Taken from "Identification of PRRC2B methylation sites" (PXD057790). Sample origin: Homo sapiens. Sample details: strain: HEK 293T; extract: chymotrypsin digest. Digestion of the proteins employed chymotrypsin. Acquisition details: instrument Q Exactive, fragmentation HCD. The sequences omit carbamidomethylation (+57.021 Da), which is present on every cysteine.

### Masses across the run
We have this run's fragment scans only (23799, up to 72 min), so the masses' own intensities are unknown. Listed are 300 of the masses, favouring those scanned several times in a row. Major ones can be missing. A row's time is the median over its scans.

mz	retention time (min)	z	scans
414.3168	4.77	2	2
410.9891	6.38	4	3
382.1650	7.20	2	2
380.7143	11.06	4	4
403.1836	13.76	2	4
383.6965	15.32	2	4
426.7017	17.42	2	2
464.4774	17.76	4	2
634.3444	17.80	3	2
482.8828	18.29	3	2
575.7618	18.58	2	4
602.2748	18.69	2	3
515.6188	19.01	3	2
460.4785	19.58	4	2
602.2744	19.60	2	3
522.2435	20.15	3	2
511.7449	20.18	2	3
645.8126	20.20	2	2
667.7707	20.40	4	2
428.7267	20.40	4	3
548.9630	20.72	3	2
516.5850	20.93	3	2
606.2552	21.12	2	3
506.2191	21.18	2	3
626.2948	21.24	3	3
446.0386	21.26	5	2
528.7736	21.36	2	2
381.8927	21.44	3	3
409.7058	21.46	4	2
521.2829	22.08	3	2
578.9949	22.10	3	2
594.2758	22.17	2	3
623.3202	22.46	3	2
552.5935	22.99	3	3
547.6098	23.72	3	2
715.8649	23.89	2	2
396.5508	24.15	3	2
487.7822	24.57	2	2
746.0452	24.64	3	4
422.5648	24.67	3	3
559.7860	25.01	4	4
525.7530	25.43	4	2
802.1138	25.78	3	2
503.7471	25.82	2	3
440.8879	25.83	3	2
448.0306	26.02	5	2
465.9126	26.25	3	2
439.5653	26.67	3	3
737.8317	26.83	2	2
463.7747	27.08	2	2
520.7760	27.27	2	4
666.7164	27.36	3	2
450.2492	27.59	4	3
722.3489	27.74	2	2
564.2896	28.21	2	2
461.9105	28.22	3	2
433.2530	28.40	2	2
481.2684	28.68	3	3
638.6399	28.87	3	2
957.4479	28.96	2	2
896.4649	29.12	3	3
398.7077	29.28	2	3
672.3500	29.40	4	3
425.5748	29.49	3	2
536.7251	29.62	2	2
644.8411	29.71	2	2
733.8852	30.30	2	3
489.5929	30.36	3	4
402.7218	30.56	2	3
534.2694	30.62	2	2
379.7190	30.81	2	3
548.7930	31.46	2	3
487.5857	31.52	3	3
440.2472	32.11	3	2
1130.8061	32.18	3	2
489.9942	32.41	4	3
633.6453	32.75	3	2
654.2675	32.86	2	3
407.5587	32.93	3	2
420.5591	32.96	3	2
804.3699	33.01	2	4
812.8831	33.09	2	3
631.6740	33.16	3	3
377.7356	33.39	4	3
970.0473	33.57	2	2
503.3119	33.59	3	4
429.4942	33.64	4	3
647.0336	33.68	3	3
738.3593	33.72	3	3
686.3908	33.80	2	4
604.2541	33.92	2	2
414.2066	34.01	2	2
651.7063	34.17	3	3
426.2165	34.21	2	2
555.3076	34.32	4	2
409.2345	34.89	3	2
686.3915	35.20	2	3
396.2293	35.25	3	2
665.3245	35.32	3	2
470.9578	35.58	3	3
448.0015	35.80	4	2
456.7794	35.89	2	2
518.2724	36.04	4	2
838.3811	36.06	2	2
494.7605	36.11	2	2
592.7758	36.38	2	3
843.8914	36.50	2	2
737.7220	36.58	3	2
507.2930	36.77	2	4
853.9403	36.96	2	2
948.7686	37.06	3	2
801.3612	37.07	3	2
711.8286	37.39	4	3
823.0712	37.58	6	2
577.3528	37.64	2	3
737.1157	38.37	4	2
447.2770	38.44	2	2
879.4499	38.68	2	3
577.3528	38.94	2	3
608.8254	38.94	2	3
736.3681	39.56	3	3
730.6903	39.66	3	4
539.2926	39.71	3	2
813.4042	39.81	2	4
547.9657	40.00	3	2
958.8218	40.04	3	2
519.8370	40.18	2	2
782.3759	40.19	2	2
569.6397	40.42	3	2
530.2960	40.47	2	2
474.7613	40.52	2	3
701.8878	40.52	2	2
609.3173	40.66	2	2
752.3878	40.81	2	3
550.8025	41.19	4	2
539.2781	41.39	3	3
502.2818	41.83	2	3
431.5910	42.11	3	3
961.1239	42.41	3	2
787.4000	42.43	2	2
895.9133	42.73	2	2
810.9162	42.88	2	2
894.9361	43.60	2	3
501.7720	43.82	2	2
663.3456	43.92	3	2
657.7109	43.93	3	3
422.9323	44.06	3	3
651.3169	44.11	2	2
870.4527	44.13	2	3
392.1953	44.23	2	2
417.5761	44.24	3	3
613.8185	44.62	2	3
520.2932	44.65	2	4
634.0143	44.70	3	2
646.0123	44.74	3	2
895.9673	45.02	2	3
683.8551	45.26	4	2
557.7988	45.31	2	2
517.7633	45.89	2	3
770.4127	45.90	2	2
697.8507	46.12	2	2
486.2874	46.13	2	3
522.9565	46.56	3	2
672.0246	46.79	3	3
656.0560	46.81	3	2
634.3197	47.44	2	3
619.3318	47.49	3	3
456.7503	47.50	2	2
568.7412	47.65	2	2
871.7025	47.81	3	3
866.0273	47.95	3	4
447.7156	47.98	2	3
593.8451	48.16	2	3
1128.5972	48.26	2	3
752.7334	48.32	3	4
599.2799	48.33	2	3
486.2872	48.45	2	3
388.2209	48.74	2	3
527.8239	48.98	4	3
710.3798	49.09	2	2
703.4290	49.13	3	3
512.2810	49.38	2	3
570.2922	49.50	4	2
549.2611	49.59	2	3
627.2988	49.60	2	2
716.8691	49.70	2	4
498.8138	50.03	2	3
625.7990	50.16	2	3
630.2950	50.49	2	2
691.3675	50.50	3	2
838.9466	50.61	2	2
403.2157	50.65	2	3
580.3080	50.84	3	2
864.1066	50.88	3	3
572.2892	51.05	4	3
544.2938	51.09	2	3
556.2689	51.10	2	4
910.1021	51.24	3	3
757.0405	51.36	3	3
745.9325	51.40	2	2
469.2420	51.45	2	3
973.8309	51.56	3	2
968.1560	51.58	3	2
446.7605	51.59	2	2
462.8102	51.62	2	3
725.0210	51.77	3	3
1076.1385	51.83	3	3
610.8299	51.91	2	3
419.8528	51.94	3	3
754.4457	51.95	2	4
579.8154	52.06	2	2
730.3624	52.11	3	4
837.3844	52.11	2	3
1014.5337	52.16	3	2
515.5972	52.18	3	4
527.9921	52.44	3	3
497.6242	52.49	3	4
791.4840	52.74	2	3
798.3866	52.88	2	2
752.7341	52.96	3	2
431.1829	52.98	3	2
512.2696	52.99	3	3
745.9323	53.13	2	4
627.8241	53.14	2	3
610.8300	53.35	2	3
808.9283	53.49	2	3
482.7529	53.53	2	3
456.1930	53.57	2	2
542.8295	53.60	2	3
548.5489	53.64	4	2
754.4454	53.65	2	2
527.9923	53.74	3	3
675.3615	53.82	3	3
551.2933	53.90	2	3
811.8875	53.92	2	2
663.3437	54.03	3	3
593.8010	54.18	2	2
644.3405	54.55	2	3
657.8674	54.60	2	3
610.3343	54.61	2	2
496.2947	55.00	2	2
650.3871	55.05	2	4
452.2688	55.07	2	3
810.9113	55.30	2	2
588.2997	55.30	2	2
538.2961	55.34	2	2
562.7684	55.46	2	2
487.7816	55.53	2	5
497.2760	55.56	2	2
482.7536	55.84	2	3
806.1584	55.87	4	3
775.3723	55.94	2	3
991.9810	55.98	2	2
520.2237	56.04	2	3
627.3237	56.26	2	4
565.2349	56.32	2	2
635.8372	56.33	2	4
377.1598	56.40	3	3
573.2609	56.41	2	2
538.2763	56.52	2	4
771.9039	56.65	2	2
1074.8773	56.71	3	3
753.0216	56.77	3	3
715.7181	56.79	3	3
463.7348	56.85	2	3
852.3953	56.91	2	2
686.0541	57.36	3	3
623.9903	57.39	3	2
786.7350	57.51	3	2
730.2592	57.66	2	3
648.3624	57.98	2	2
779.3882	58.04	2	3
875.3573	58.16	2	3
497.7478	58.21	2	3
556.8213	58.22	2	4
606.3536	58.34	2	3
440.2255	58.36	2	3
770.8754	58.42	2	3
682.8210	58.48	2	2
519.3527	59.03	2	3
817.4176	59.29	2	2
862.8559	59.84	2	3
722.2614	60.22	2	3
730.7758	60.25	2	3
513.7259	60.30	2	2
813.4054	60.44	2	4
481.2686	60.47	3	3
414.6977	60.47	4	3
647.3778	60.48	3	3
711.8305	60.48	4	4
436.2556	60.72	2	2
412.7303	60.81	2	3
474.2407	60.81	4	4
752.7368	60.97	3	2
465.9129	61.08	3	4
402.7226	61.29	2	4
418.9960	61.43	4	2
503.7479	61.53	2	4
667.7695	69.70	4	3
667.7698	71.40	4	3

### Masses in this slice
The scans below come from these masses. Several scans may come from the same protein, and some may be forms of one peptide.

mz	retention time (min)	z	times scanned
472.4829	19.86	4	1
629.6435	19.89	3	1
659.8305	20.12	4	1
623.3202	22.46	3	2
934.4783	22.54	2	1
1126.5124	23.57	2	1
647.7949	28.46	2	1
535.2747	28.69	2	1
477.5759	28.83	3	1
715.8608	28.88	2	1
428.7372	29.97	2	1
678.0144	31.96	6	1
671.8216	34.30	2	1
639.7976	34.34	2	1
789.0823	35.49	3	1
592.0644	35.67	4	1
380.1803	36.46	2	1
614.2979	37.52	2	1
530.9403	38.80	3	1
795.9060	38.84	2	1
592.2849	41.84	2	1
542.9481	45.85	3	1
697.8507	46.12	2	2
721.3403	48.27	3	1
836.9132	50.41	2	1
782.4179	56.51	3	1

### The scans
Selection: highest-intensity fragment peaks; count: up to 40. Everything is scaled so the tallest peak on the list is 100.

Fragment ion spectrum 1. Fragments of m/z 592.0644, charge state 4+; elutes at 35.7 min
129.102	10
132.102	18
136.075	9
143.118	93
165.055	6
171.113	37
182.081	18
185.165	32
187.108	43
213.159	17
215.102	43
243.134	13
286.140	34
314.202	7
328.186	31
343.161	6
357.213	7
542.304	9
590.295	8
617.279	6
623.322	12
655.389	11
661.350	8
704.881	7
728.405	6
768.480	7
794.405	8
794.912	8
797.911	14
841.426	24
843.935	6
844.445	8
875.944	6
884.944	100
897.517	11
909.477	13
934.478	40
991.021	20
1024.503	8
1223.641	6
Peaks accounted for:
884.944,y17^2
143.118,a2
215.102,int(VD)
187.108,int(VS)
934.478,y18^2
171.113,b2
286.140,b3
185.165,int(VL-CO)
328.186,int(DVL)
841.426,y16^2
991.021,y19^2
182.081,y1
213.159,int(VL)
797.911,y15^2
909.477,y8
623.322,y18^3
136.075,Y immonium
590.295,y17^3
1024.503,y9
704.881,y13^2
1223.641,y11
875.944,y17-H2O^2
Proposed sequence: AVDVLVSSGEGKAKDAGQRTTIY
Confidence: confident
Runners-up: none
Source protein: Proliferation-associated protein 2G4 (PA2G4, Q9UQ80)

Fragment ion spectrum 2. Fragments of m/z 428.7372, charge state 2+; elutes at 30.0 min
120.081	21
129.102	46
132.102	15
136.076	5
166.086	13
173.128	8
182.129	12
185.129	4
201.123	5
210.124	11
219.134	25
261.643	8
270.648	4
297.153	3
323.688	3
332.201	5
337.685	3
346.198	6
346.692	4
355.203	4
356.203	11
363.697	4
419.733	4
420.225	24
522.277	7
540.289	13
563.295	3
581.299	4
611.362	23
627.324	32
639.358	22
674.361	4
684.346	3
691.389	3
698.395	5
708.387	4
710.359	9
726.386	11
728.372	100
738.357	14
Peaks accounted for:
728.372,y6
627.324,y5
420.225,precursor-NH3^2
120.081,F immonium
540.289,y4
166.086,y1
710.359,y6-H2O
346.198,b6^2
419.733,precursor-H2O^2
674.361,b6-NH3
270.648,y4^2
691.389,b6
337.685,b6-NH3^2
Proposed sequence: KTSRAFF
Confidence: confident
Runners-up: none
Source protein: Proliferation-associated protein 2G4 (PA2G4, Q9UQ80)

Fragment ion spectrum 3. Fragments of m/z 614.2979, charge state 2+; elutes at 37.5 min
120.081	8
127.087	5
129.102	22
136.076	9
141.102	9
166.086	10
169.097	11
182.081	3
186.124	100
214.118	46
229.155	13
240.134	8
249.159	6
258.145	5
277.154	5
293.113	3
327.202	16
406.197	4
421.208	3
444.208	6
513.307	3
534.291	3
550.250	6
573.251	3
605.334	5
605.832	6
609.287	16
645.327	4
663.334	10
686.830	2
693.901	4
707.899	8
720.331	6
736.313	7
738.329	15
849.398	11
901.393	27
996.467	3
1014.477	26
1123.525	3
Peaks accounted for:
186.124,a2
214.118,b2
901.393,y7
1014.477,y8
609.287,y5
327.202,b3
738.329,y6
166.086,y1
136.076,Y immonium
240.134,int(EK-H2O)
120.081,F immonium
249.159,int(LY-CO)
550.250,int(YEKE)
444.208,int(EKEG)
258.145,int(EK)
277.154,int(LY)
406.197,int(LYE)
534.291,int(LYEK)
421.208,int(YEK)
293.113,int(YE)
996.467,y8-H2O
Proposed sequence: NVLYEKEGEF
Confidence: confident
Runners-up: none
Source protein: Proliferation-associated protein 2G4 (PA2G4, Q9UQ80)

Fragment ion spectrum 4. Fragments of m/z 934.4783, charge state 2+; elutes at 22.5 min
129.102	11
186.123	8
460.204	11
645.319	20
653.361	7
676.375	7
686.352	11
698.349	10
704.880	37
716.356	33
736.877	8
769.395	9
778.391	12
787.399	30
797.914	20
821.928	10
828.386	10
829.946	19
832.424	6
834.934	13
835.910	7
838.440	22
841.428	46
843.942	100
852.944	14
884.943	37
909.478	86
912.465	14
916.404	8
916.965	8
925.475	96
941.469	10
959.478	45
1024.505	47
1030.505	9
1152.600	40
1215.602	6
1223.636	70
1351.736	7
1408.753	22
Compared with scan 1, this peptide measures about 497.29 Da lighter. Recurring here: that scan's y8, y9, y11, y13^2, y15^2, y16^2 and y17^2.
Peaks accounted for:
843.942,b17^2
925.475,precursor-H2O^2
909.478,y8
1223.636,y11
1024.505,y9
841.428,y16^2
959.478,b10
1152.600,y10
704.880,y13^2
884.943,y17^2
716.356,b8
787.399,b16^2
1408.753,y13
838.440,y7
797.914,y15^2
645.319,b7
834.934,b17-H2O^2
778.391,b16-H2O^2
686.352,b14^2
460.204,b5
941.469,b10-H2O
698.349,b8-H2O
769.395,y14^2
186.123,int(GK)
736.877,b15^2
676.375,y12^2
653.361,y5
1351.736,y12
1215.602,b13
832.424,y16-H2O^2
Proposed sequence: VSSGEGKAKDAGQRTTIY
Confidence: confident
Runners-up: none
Source protein: Proliferation-associated protein 2G4 (PA2G4, Q9UQ80)

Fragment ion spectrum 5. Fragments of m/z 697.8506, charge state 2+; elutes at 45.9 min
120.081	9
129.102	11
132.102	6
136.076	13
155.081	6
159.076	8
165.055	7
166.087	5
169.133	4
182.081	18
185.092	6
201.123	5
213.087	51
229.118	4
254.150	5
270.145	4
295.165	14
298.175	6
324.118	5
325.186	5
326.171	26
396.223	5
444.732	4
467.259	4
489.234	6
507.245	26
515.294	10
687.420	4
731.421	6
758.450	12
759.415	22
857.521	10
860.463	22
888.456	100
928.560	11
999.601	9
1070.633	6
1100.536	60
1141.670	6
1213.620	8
Peaks accounted for:
888.456,b8
1100.536,b10
213.087,int(PD)
507.245,y4
326.171,int(PDL)
860.463,a8
759.415,b7
182.081,y1
295.165,y2
136.076,Y immonium
515.294,b5
120.081,F immonium
1213.620,b11
155.081,int(GP)
731.421,a7
489.234,y4-H2O
185.092,int(PD-CO)
201.123,int(DL-CO)
444.732,b8^2
229.118,int(DL)
Proposed sequence: RITSGPFEPDLY
Confidence: probable
Runners-up: none
Source protein: Proliferation-associated protein 2G4 (PA2G4, Q9UQ80)

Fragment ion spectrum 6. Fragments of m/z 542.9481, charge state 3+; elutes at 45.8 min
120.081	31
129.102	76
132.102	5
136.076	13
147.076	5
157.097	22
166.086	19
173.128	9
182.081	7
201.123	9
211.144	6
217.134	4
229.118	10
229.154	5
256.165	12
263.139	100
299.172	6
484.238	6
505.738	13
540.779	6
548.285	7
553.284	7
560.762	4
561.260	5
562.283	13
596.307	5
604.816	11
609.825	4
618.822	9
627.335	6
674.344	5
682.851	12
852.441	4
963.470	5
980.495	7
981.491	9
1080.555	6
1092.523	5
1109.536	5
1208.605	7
Peaks accounted for:
263.139,y2
129.102,a2
120.081,F immonium
157.097,b2
166.086,y1
505.738,b9^2
562.283,b10^2
256.165,b3
682.851,b12^2
229.118,int(VE)
618.822,b11^2
201.123,int(VE-CO)
674.344,b12-NH3^2
609.825,b11-H2O^2
Proposed sequence: GVVECAKHELLQPF
Confidence: confident
Runners-up: none
Source protein: Proliferation-associated protein 2G4 (PA2G4, Q9UQ80)

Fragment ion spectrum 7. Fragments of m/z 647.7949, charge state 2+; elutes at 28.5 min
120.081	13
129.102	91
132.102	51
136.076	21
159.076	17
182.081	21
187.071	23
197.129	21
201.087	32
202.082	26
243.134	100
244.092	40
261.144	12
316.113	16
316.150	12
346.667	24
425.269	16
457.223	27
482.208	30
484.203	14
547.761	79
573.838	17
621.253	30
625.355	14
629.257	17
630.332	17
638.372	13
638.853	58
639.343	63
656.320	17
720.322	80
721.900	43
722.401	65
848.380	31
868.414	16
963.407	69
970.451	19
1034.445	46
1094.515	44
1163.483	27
Peaks accounted for:
243.134,y2-H2O
720.322,b6
963.407,b8
132.102,y1
1034.445,b9
848.380,b7
482.208,b8^2
621.253,b5
1163.483,b10
970.451,b9-CH4SO
656.320,y6-H2O
316.113,int(DAE)
261.144,y2
Proposed sequence: KSEM[Oxidation]EVQDAEL
Confidence: confident
Runners-up: none
Source protein: Proliferation-associated protein 2G4 (PA2G4, Q9UQ80)

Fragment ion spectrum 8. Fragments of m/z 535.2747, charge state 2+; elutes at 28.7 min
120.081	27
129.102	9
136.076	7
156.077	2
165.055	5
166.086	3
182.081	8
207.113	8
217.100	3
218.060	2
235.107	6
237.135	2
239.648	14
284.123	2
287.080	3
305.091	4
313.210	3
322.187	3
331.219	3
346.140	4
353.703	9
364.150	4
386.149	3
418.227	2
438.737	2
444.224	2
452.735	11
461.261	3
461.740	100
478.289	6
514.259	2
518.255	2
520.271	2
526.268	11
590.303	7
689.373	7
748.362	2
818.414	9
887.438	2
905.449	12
Peaks accounted for:
461.740,y7^2
120.081,F immonium
905.449,y7-NH3
452.735,b7^2
526.268,precursor-H2O^2
353.703,y5^2
818.414,y6-NH3
207.113,a2
590.303,y4-NH3
689.373,y5-NH3
478.289,y3
235.107,b2
346.140,b3-H2O
364.150,b3
166.086,y1
322.187,y2
313.210,int(RR)
461.261,y3-NH3
217.100,b2-H2O
748.362,b6
514.259,int(EVER)
418.227,y6^2
887.438,b7-NH3
444.224,b7-NH3^2
Proposed sequence: FSEVERRF
Confidence: confident
Runners-up: none
Source protein: Proliferation-associated protein 2G4 (PA2G4, Q9UQ80)

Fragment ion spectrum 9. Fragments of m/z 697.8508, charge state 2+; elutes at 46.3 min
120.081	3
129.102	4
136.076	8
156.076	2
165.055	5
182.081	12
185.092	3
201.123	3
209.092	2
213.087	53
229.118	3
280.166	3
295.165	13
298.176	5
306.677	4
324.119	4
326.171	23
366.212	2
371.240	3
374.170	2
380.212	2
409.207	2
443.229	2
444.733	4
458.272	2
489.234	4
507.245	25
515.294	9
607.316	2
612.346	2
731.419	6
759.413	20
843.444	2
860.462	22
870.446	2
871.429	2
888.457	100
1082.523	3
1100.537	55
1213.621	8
Same precursor as scan 5 and at about the same time. Recurring here: scan 5's b7, b8, b8^2, b10, b11, y1, y2 and y4.
Peaks accounted for:
888.457,b8
1100.537,b10
213.087,int(PD)
507.245,y4
326.171,int(PDL)
860.462,a8
759.413,b7
295.165,y2
182.081,y1
515.294,b5
136.076,Y immonium
1213.621,b11
731.419,a7
306.677,b6^2
489.234,y4-H2O
444.733,b8^2
185.092,int(PD-CO)
229.118,int(DL)
201.123,int(DL-CO)
120.081,F immonium
371.240,b3
1082.523,b10-H2O
871.429,b8-NH3
380.212,b7^2
458.272,b4
607.316,b11^2
870.446,b8-H2O
612.346,b6
374.170,int(PFE)
Proposed sequence: RITSGPFEPDLY
Confidence: confident
Runners-up: none
Source protein: Proliferation-associated protein 2G4 (PA2G4, Q9UQ80)

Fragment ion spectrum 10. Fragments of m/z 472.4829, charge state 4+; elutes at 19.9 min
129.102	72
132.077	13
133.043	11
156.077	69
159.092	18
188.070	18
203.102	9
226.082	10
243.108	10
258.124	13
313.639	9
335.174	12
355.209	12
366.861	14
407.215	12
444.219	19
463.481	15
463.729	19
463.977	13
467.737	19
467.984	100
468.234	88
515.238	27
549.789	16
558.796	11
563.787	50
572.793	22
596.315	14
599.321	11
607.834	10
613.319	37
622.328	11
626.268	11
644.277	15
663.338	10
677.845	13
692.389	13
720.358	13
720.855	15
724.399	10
Peaks accounted for:
467.984,precursor-H2O^4
468.234,precursor-NH3^4
156.077,y1
563.787,b10-H2O^2
613.319,b11-H2O^2
515.238,y4
572.793,b10^2
644.277,y5
258.124,y4^2
677.845,b12-H2O^2
355.209,y3
622.328,b11^2
133.043,C(cam) immonium
626.268,y5-H2O
313.639,y5-H2O^2
Proposed sequence: EDEKKARMGVVECAKH
Confidence: probable
Runners-up: none
Source protein: Proliferation-associated protein 2G4 (PA2G4, Q9UQ80)

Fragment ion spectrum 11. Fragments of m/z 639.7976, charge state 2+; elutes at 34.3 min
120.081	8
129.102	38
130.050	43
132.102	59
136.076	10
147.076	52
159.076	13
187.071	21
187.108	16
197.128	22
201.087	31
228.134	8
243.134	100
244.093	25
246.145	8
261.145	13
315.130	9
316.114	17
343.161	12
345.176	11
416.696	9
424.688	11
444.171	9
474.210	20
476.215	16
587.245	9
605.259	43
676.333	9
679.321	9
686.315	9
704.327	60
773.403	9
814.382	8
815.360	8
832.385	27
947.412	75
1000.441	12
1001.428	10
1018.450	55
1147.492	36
Compared with scan 7, this peptide measures about 15.99 Da lighter. The peaks in common include that scan's y1 and y2. Moved by the same mass, divided by the ion's charge: scan 7's b5 to 605.259, b6 to 704.327, b7 to 832.385, b8 to 947.412, b8^2 to 474.210.
Peaks accounted for:
243.134,y2-H2O
947.412,b8
704.327,b6
132.102,y1
1018.450,b9
605.259,b5
1147.492,b10
201.087,int(AE)
832.385,b7
244.093,int(QD)
187.071,int(DA)
474.210,b8^2
316.114,int(DAE)
476.215,b4
159.076,int(DA-CO)
261.145,y2
343.161,int(VQD)
1000.441,b9-H2O
345.176,b3
1001.428,b9-NH3
315.130,int(QDA)
444.171,int(QDAE)
676.333,a6
686.315,b6-H2O
416.696,b7^2
587.245,b5-H2O
228.134,int(VQ)
814.382,b7-H2O
815.360,b7-NH3
Proposed sequence: KSEMEVQDAEL
Confidence: confident
Runners-up: none
Source protein: Proliferation-associated protein 2G4 (PA2G4, Q9UQ80)

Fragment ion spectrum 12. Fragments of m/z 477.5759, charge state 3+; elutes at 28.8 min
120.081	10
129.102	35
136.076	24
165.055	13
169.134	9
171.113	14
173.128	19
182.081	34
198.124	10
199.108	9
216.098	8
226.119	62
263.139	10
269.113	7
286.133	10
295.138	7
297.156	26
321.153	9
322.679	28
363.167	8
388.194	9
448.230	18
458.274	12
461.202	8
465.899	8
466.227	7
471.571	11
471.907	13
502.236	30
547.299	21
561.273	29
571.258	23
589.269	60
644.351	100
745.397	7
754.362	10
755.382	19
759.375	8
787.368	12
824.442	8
Peaks accounted for:
644.351,y5
589.269,b6
502.236,b5
561.273,a6
322.679,y5^2
571.258,b6-H2O
547.299,y4
448.230,y3
171.113,int(PT-CO)
471.907,precursor-H2O^3 M+1
787.368,b8
471.571,precursor-H2O^3
286.133,b6-H2O^2
199.108,int(PT)
388.194,b4
824.442,y7-H2O
759.375,a8
745.397,y6
295.138,b6^2
Proposed sequence: RSSGNSPTPVSRW
Confidence: confident
Runners-up: none
Source protein: BAG family molecular chaperone regulator 4 (BAG4, O95429)

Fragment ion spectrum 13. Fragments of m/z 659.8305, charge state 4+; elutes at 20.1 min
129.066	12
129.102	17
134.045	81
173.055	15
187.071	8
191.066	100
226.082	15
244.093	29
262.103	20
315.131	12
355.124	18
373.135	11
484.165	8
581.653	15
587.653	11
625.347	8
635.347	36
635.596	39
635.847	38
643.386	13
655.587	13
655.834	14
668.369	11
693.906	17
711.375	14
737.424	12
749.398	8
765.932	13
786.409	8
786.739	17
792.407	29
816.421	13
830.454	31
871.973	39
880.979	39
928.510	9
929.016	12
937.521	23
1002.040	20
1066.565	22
Peaks accounted for:
191.066,y2
134.045,y1
871.973,b17-H2O^2
880.979,b17^2
830.454,b16^2
792.407,b22^3
244.093,y3-H2O
937.521,b18^2
1066.565,b20^2
262.103,y3
1002.040,b19^2
693.906,b13^2
129.102,b2^2
173.055,y2-H2O
711.375,b20^3
765.932,b15^2
643.386,b12^2
315.131,int(AEN)
929.016,b18-H2O^2 M+1
737.424,b14^2
129.066,int(AG)
668.369,b19^3
373.135,y4-H2O
587.653,b17^3
928.510,b18-H2O^2
625.347,b18^3
187.071,int(GE)
749.398,b21^3
Proposed sequence: KKKKASKTAENATSGETLEENEAGD
Confidence: confident
Runners-up: none
Source protein: Proliferation-associated protein 2G4 (PA2G4, Q9UQ80)

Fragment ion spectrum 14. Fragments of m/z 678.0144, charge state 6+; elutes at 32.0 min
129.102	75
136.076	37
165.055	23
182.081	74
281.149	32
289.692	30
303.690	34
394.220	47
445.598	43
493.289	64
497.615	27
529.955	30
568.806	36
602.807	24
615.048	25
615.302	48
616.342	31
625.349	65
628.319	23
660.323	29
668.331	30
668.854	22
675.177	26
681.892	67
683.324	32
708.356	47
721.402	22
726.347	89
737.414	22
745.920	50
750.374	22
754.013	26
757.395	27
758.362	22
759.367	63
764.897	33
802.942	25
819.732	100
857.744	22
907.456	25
Peaks accounted for:
819.732,y20^3
182.081,y1
681.892,b12^2
625.349,b11^2
493.289,b4
745.920,b13^2
394.220,b3
136.076,Y immonium
568.806,b10^2
303.690,b5^2
281.149,y2
616.342,b11-H2O^2
497.615,b13^3
802.942,b14^2
907.456,b8
721.402,b6
857.744,y21^3
737.414,b13-NH3^2
Proposed sequence: KQHVIDGEKTIIQNPTDQQKKDHEKAEFEVHEVY via the M+2 peak
Confidence: probable
Runners-up: none
Source protein: Proliferation-associated protein 2G4 (PA2G4, Q9UQ80)

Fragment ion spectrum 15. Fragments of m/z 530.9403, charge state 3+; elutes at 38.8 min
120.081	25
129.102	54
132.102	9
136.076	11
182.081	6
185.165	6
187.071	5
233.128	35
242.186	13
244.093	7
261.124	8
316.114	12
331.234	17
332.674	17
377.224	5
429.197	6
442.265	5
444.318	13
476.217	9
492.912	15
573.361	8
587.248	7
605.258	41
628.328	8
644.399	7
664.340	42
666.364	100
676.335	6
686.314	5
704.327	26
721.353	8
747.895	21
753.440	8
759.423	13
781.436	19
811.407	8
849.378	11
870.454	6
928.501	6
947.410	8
Relative to scan 11, this peptide measures about 312.22 Da heavier. The peaks in common include that scan's b4, b5, b6, b8 and y1. Moved by the same mass: that scan's y2 to 573.361 (y5 here).
Peaks accounted for:
605.258,b5
704.327,b6
331.234,y3
444.318,y4
759.423,y7
316.114,int(DAE)
476.217,b4
132.102,y1
947.410,b8
573.361,y5
721.353,b13-H2O^2
587.248,b5-H2O
644.399,y6
429.197,int(DAEL)
870.454,y8-NH3
676.335,a6
686.314,b6-H2O
442.265,int(AELK)
Proposed sequence: KSEMEVQDAELKAL
Confidence: confident
Runners-up: none
Source protein: Proliferation-associated protein 2G4 (PA2G4, Q9UQ80)

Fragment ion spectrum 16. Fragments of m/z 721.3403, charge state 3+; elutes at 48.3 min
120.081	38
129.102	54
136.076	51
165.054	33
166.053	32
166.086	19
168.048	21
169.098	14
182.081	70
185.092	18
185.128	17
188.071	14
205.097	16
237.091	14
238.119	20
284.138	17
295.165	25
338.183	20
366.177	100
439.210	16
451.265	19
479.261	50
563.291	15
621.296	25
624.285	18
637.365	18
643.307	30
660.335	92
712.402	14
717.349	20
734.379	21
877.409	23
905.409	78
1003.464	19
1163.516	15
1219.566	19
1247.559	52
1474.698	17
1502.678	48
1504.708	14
Peaks accounted for:
366.177,int(PPGN)
660.335,y6
905.409,b8
182.081,y1
1247.559,b12
136.076,Y immonium
479.261,int(PPGNL)
1502.678,b15
643.307,y6-NH3
295.165,y2
877.409,b18^2
1219.566,a12
624.285,b12^2
185.092,int(PS)
284.138,int(PW)
1474.698,a15
169.098,int(AP)
Proposed sequence: GMGGRYPWPSSAPSAPPGNLY
Confidence: probable
Runners-up: none
Source protein: BAG family molecular chaperone regulator 4 (BAG4, O95429)

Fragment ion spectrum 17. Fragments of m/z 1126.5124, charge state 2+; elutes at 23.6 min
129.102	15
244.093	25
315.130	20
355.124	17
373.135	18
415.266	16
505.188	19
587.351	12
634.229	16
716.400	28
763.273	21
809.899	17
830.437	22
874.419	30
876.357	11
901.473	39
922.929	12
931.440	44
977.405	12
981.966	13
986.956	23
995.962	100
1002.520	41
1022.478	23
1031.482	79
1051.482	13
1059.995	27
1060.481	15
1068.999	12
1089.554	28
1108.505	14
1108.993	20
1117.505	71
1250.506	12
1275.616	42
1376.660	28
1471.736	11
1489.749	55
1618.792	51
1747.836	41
Peaks accounted for:
995.962,b19^2
1031.482,b20^2
1117.505,precursor-H2O^2
1489.749,b15
1618.792,b16
931.440,b18^2
1275.616,b13
1002.520,b10
1747.836,b17
901.473,b9
874.419,b17^2
1089.554,b11
716.400,b7
1376.660,b14
1059.995,b21^2
244.093,y3-H2O
986.956,b19-H2O^2
1022.478,b20-H2O^2
830.437,b8
763.273,y7
315.130,int(AEN)
505.188,y5
373.135,y4-H2O
809.899,b16^2
634.229,y6
415.266,b4
1051.482,b21-NH3^2
1250.506,y12
587.351,b6
977.405,y9
922.929,b18-NH3^2
1471.736,b15-H2O
876.357,y8
Proposed sequence: KASKTAENATSGETLEENEAGD
Confidence: confident
Runners-up: none
Source protein: Proliferation-associated protein 2G4 (PA2G4, Q9UQ80)

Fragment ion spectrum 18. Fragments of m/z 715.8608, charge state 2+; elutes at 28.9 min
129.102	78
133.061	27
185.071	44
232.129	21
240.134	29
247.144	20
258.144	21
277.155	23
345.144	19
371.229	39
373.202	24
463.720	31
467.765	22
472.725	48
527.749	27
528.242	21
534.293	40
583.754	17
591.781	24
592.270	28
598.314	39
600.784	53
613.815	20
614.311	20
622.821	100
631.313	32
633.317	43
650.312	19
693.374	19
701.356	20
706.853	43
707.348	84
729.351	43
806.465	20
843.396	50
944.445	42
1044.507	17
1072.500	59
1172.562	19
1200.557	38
Peaks accounted for:
707.348,precursor-NH3^2
706.853,precursor-H2O^2
373.202,y6^2
613.815,b12^2
Proposed sequence: RSSGNSPTPVSRW
Confidence: possible
Runners-up: KELEAASAPEERT (unlikely)
More than one peptide fits the precursor and some of the fragments.
Source protein: BAG family molecular chaperone regulator 4 (BAG4, O95429), if the peptide is right

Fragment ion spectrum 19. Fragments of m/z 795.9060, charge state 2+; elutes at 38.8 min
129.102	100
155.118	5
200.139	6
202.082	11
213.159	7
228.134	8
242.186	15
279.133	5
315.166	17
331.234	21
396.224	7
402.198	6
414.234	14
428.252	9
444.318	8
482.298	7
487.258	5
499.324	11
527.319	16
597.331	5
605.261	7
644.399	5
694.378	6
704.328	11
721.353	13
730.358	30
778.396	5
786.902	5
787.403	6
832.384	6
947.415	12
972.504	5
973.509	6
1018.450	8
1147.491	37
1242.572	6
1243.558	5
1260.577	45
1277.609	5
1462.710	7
The same neutral mass as scan 15, in a different charge state and at about the same time. Recurring here: that scan's b5, b6, b8, y3, y4 and y6.
Peaks accounted for:
1260.577,b11
1147.491,b10
730.358,b13^2
331.234,y3
242.186,int(LK)
721.353,b13-H2O^2
947.415,b8
704.328,b6
444.318,y4
1018.450,b9
228.134,int(VQ)
605.261,b5
1462.710,y13
200.139,int(KA)
1242.572,b11-H2O
832.384,b7
787.403,precursor-H2O^2 M+1
644.399,y6
786.902,precursor-H2O^2
1243.558,b11-NH3
Proposed sequence: KSEMEVQDAELKAL
Confidence: confident
Runners-up: none
Source protein: Proliferation-associated protein 2G4 (PA2G4, Q9UQ80)

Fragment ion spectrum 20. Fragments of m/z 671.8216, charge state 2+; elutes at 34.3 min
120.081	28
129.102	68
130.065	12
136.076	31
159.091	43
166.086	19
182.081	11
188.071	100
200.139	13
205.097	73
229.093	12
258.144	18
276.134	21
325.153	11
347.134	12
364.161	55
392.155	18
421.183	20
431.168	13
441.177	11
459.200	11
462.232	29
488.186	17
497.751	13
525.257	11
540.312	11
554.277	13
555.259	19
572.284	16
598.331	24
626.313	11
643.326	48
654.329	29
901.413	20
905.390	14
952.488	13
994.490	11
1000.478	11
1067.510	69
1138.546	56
Peaks accounted for:
205.097,y1
1067.510,b10
1138.546,b11
159.091,W immonium
598.331,b6
276.134,y2
901.413,y7
952.488,b9
1000.478,y8
325.153,b4-H2O
525.257,b10-H2O^2
Proposed sequence: SGPTVRPQEDAW
Confidence: confident
Runners-up: none
Source protein: BAG family molecular chaperone regulator 4 (BAG4, O95429)

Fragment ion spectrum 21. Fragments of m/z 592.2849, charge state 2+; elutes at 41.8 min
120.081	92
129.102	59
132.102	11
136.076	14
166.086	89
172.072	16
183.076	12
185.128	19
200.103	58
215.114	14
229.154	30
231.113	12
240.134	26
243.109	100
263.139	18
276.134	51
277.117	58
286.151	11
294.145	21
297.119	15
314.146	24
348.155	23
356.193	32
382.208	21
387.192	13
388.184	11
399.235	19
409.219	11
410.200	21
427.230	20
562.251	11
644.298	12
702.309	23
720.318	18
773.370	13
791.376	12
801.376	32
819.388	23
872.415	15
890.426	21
Peaks accounted for:
120.081,F immonium
166.086,y1
277.117,y2-NH3
200.103,int(AQ)
276.134,y2-H2O
801.376,b7-H2O
240.134,b2-H2O
702.309,b6-H2O
819.388,b7
348.155,y3-NH3
890.426,b8
410.200,b7^2
294.145,y2
720.318,b6
872.415,b8-H2O
Proposed sequence: EKEGEFVAQF
Confidence: confident
Runners-up: none
Source protein: Proliferation-associated protein 2G4 (PA2G4, Q9UQ80)

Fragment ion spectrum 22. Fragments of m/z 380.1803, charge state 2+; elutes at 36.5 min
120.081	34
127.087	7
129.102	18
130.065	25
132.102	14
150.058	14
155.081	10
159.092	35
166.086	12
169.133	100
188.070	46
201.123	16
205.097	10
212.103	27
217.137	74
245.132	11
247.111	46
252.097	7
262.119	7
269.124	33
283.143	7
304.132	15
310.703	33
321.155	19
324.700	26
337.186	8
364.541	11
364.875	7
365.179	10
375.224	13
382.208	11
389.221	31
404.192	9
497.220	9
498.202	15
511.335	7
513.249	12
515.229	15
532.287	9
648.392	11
Peaks accounted for:
217.137,a2
247.111,y2
269.124,int(PNG)
498.202,y5-NH3
304.132,y3
515.229,y5
150.058,y1
513.249,b5
245.132,b2
Proposed sequence: LMPNGPM
Confidence: confident
Runners-up: none
Source protein: Proliferation-associated protein 2G4 (PA2G4, Q9UQ80)

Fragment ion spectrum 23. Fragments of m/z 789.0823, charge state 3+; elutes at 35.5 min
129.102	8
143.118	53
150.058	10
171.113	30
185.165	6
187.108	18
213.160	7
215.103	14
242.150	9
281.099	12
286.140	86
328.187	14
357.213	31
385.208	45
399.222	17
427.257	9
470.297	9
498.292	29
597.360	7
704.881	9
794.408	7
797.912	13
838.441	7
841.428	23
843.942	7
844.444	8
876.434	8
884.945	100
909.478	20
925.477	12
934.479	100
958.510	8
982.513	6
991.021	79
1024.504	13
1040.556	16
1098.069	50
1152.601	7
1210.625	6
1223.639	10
Same neutral mass as scan 1, in a different charge state and at about the same time. Shared peaks include that scan's y9, y11, y13^2, y15^2, y16^2, y17^2, y18^2 and y19^2.
Peaks accounted for:
884.945,y17^2
934.479,y18^2
286.140,b3
991.021,y19^2
143.118,a2
1098.069,y21^2
385.208,b4
357.213,a4
171.113,b2
498.292,b5
841.428,y16^2
909.478,y8
187.108,int(VS)
1040.556,y20^2
328.187,int(DVL)
215.103,int(VD)
1024.504,y9
797.912,y15^2
925.477,y18-H2O^2
1223.639,y11
704.881,y13^2
427.257,int(VDVL)
470.297,a5
876.434,y17-NH3^2
1152.601,y10
597.360,b6
213.160,int(VL)
838.441,y7
982.513,y19-NH3^2
185.165,int(VL-CO)
Proposed sequence: AVDVLVSSGEGKAKDAGQRTTIY
Confidence: confident
Runners-up: none
Source protein: Proliferation-associated protein 2G4 (PA2G4, Q9UQ80)

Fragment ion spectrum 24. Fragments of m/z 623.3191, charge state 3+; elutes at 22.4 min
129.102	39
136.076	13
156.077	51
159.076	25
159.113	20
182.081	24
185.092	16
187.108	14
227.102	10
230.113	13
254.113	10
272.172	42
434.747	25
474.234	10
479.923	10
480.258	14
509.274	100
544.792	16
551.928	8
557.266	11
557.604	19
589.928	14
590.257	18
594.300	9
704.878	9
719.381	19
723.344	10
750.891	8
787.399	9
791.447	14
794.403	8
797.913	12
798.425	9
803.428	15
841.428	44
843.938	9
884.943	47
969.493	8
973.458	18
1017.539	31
The same neutral mass as scan 4, at another charge and at about the same time. Shared peaks include that scan's b16^2, b17^2, y13^2, y15^2, y16^2 and y17^2.
Peaks accounted for:
884.943,y17^2
841.428,y16^2
182.081,y1
159.113,a2
187.108,b2
136.076,Y immonium
797.913,y15^2
704.878,y13^2
843.938,b17^2
787.399,b16^2
Proposed sequence: VSSGEGKAKDAGQRTTIY
Confidence: probable
Runners-up: none
Source protein: Proliferation-associated protein 2G4 (PA2G4, Q9UQ80)

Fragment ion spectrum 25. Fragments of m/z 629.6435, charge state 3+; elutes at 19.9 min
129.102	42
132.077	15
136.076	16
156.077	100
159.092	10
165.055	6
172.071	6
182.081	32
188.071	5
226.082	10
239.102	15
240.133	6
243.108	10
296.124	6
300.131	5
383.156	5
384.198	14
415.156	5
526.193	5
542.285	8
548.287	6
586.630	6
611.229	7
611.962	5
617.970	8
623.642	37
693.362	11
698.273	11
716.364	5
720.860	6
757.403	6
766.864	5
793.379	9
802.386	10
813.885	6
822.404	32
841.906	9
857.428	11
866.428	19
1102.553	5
Peaks accounted for:
156.077,y1
623.642,precursor-H2O^3
866.428,b15^2
693.362,y12^2
857.428,b15-H2O^2
802.386,b14^2
793.379,b14-H2O^2
757.403,y13^2
548.287,y14^3
586.630,y15^3
766.864,b13^2
Proposed sequence: EDEKKARMGVVECAKH
Confidence: probable
Runners-up: none
Source protein: Proliferation-associated protein 2G4 (PA2G4, Q9UQ80)

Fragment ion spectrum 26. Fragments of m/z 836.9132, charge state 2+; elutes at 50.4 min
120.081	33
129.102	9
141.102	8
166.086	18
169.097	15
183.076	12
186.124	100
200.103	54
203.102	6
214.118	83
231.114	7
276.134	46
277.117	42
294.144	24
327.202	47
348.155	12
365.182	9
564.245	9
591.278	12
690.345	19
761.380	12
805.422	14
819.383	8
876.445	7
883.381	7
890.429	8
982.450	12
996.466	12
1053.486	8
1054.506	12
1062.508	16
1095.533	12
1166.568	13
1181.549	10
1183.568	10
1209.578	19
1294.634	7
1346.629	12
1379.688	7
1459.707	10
Relative to scan 3, the neutral mass is about 445.23 Da heavier. Recurring here: that scan's b2, b3 and y1. Moved by the same mass: that scan's y6 to 1183.568 (y10 here), y7 to 1346.629 (y11 here), y8 to 1459.707 (y12 here).
Peaks accounted for:
186.124,a2
214.118,b2
200.103,int(AQ)
327.202,b3
276.134,y2-H2O
277.117,y2-NH3
120.081,F immonium
294.144,y2
690.345,b12^2
1209.578,b10
166.086,y1
1062.508,b9
1346.629,y11
348.155,y3-NH3
1183.568,y10
1459.707,y12
365.182,y3
876.445,b7
1379.688,b12
Proposed sequence: NVLYEKEGEFVAQF
Confidence: confident
Runners-up: none
Source protein: Proliferation-associated protein 2G4 (PA2G4, Q9UQ80)

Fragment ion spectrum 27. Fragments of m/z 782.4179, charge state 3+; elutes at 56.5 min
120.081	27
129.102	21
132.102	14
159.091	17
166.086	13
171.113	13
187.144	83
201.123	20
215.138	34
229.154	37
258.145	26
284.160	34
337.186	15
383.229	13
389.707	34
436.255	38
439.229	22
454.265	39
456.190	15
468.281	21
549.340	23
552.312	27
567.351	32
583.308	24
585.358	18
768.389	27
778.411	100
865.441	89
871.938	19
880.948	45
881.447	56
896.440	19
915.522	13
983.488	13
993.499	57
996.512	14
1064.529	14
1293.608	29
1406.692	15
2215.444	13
Peaks accounted for:
778.411,y6
865.441,y7
187.144,a2
993.499,y8
881.447,y16^2 M+1
880.948,y16^2
454.265,b5-H2O
284.160,b3-H2O
389.707,y6^2
215.138,b2
567.351,b6-H2O
1293.608,y11
552.312,y4
258.145,int(SVA)
583.308,int(PGSILD)
439.229,y3
468.281,int(PGSIL)
201.123,int(LS)
871.938,y16-H2O^2
585.358,b6
1406.692,y12
1064.529,y9
383.229,b4-H2O
171.113,int(VA)
Proposed sequence: TLSVALPGSILDNAQSPELRTY
Confidence: probable
Runners-up: none
Source protein: 28S rRNA (uridine-N(3))-methyltransferase (SPOUT1, Q5T280)

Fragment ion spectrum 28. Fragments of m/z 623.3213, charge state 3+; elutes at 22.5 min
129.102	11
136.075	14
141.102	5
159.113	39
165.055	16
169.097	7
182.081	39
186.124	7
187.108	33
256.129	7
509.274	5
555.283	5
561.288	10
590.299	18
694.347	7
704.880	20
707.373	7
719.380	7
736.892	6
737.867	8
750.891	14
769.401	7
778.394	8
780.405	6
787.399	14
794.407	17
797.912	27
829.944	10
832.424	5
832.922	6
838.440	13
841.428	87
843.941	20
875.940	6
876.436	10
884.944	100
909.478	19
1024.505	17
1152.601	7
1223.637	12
Same neutral mass as scan 4, at another charge and at about the same time. Shared peaks include scan 4's y9, y10, y11, y13^2, y14^2, y15^2, y16^2 and y17^2.
Peaks accounted for:
884.944,y17^2
841.428,y16^2
159.113,a2
182.081,y1
187.108,b2
797.912,y15^2
843.941,b17^2
704.880,y13^2
909.478,y8
590.299,y17^3
1024.505,y9
787.399,b16^2
136.075,Y immonium
838.440,y7
1223.637,y11
876.436,y17-NH3^2
561.288,y16^3
778.394,b16-H2O^2
256.129,b3-H2O
1152.601,y10
186.124,int(GK)
169.097,b2-H2O
769.401,y14^2
832.922,y16-NH3^2
875.940,y17-H2O^2
832.424,y16-H2O^2
Proposed sequence: VSSGEGKAKDAGQRTTIY
Confidence: confident
Runners-up: none
Source protein: Proliferation-associated protein 2G4 (PA2G4, Q9UQ80)

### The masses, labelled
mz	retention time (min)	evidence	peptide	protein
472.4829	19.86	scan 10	EDEKKARMGVVECAKH	PA2G4
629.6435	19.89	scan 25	EDEKKARMGVVECAKH	PA2G4
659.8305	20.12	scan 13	KKKKASKTAENATSGETLEENEAGD	PA2G4
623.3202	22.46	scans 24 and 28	VSSGEGKAKDAGQRTTIY	PA2G4
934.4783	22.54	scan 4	VSSGEGKAKDAGQRTTIY	PA2G4
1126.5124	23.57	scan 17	KASKTAENATSGETLEENEAGD	PA2G4
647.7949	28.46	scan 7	KSEM[Oxidation]EVQDAEL	PA2G4
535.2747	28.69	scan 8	FSEVERRF	PA2G4
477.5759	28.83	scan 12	RSSGNSPTPVSRW	BAG4
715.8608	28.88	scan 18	RSSGNSPTPVSRW (uncertain)	BAG4, if the peptide is right
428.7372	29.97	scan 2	KTSRAFF	PA2G4
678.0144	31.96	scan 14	KQHVIDGEKTIIQNPTDQQKKDHEKAEFEVHEVY via the M+2 peak	PA2G4
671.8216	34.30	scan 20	SGPTVRPQEDAW	BAG4
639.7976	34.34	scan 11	KSEMEVQDAEL	PA2G4
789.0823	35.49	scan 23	AVDVLVSSGEGKAKDAGQRTTIY	PA2G4
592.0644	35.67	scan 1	AVDVLVSSGEGKAKDAGQRTTIY	PA2G4
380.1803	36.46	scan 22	LMPNGPM	PA2G4
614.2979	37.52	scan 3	NVLYEKEGEF	PA2G4
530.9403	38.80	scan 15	KSEMEVQDAELKAL	PA2G4
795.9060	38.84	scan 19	KSEMEVQDAELKAL	PA2G4
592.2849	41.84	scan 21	EKEGEFVAQF	PA2G4
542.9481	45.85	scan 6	GVVECAKHELLQPF	PA2G4
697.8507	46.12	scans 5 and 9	RITSGPFEPDLY	PA2G4
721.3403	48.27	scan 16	GMGGRYPWPSSAPSAPPGNLY	BAG4
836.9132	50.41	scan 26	NVLYEKEGEFVAQF	PA2G4
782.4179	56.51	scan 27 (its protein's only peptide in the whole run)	TLSVALPGSILDNAQSPELRTY	SPOUT1 (rests on one peptide)

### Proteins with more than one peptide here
- Scans 1, 2, 3, 4, 5, 6, 7, 8, 9, 10, 11, 13, 14, 15, 17, 19, 21, 22, 23, 24, 25, 26 and 28: 16 peptides of Proliferation-associated protein 2G4 (PA2G4, Q9UQ80). These scans cover residues 191-247, 260-273, 284-319, 325-357 and 370-394 of its 394 residues.
- Scans 12, 16 and 20: 3 peptides of BAG family molecular chaperone regulator 4 (BAG4, O95429). These scans cover residues 174-186, 232-243 and 250-270 of its 457 residues. Scan 18 may belong here too.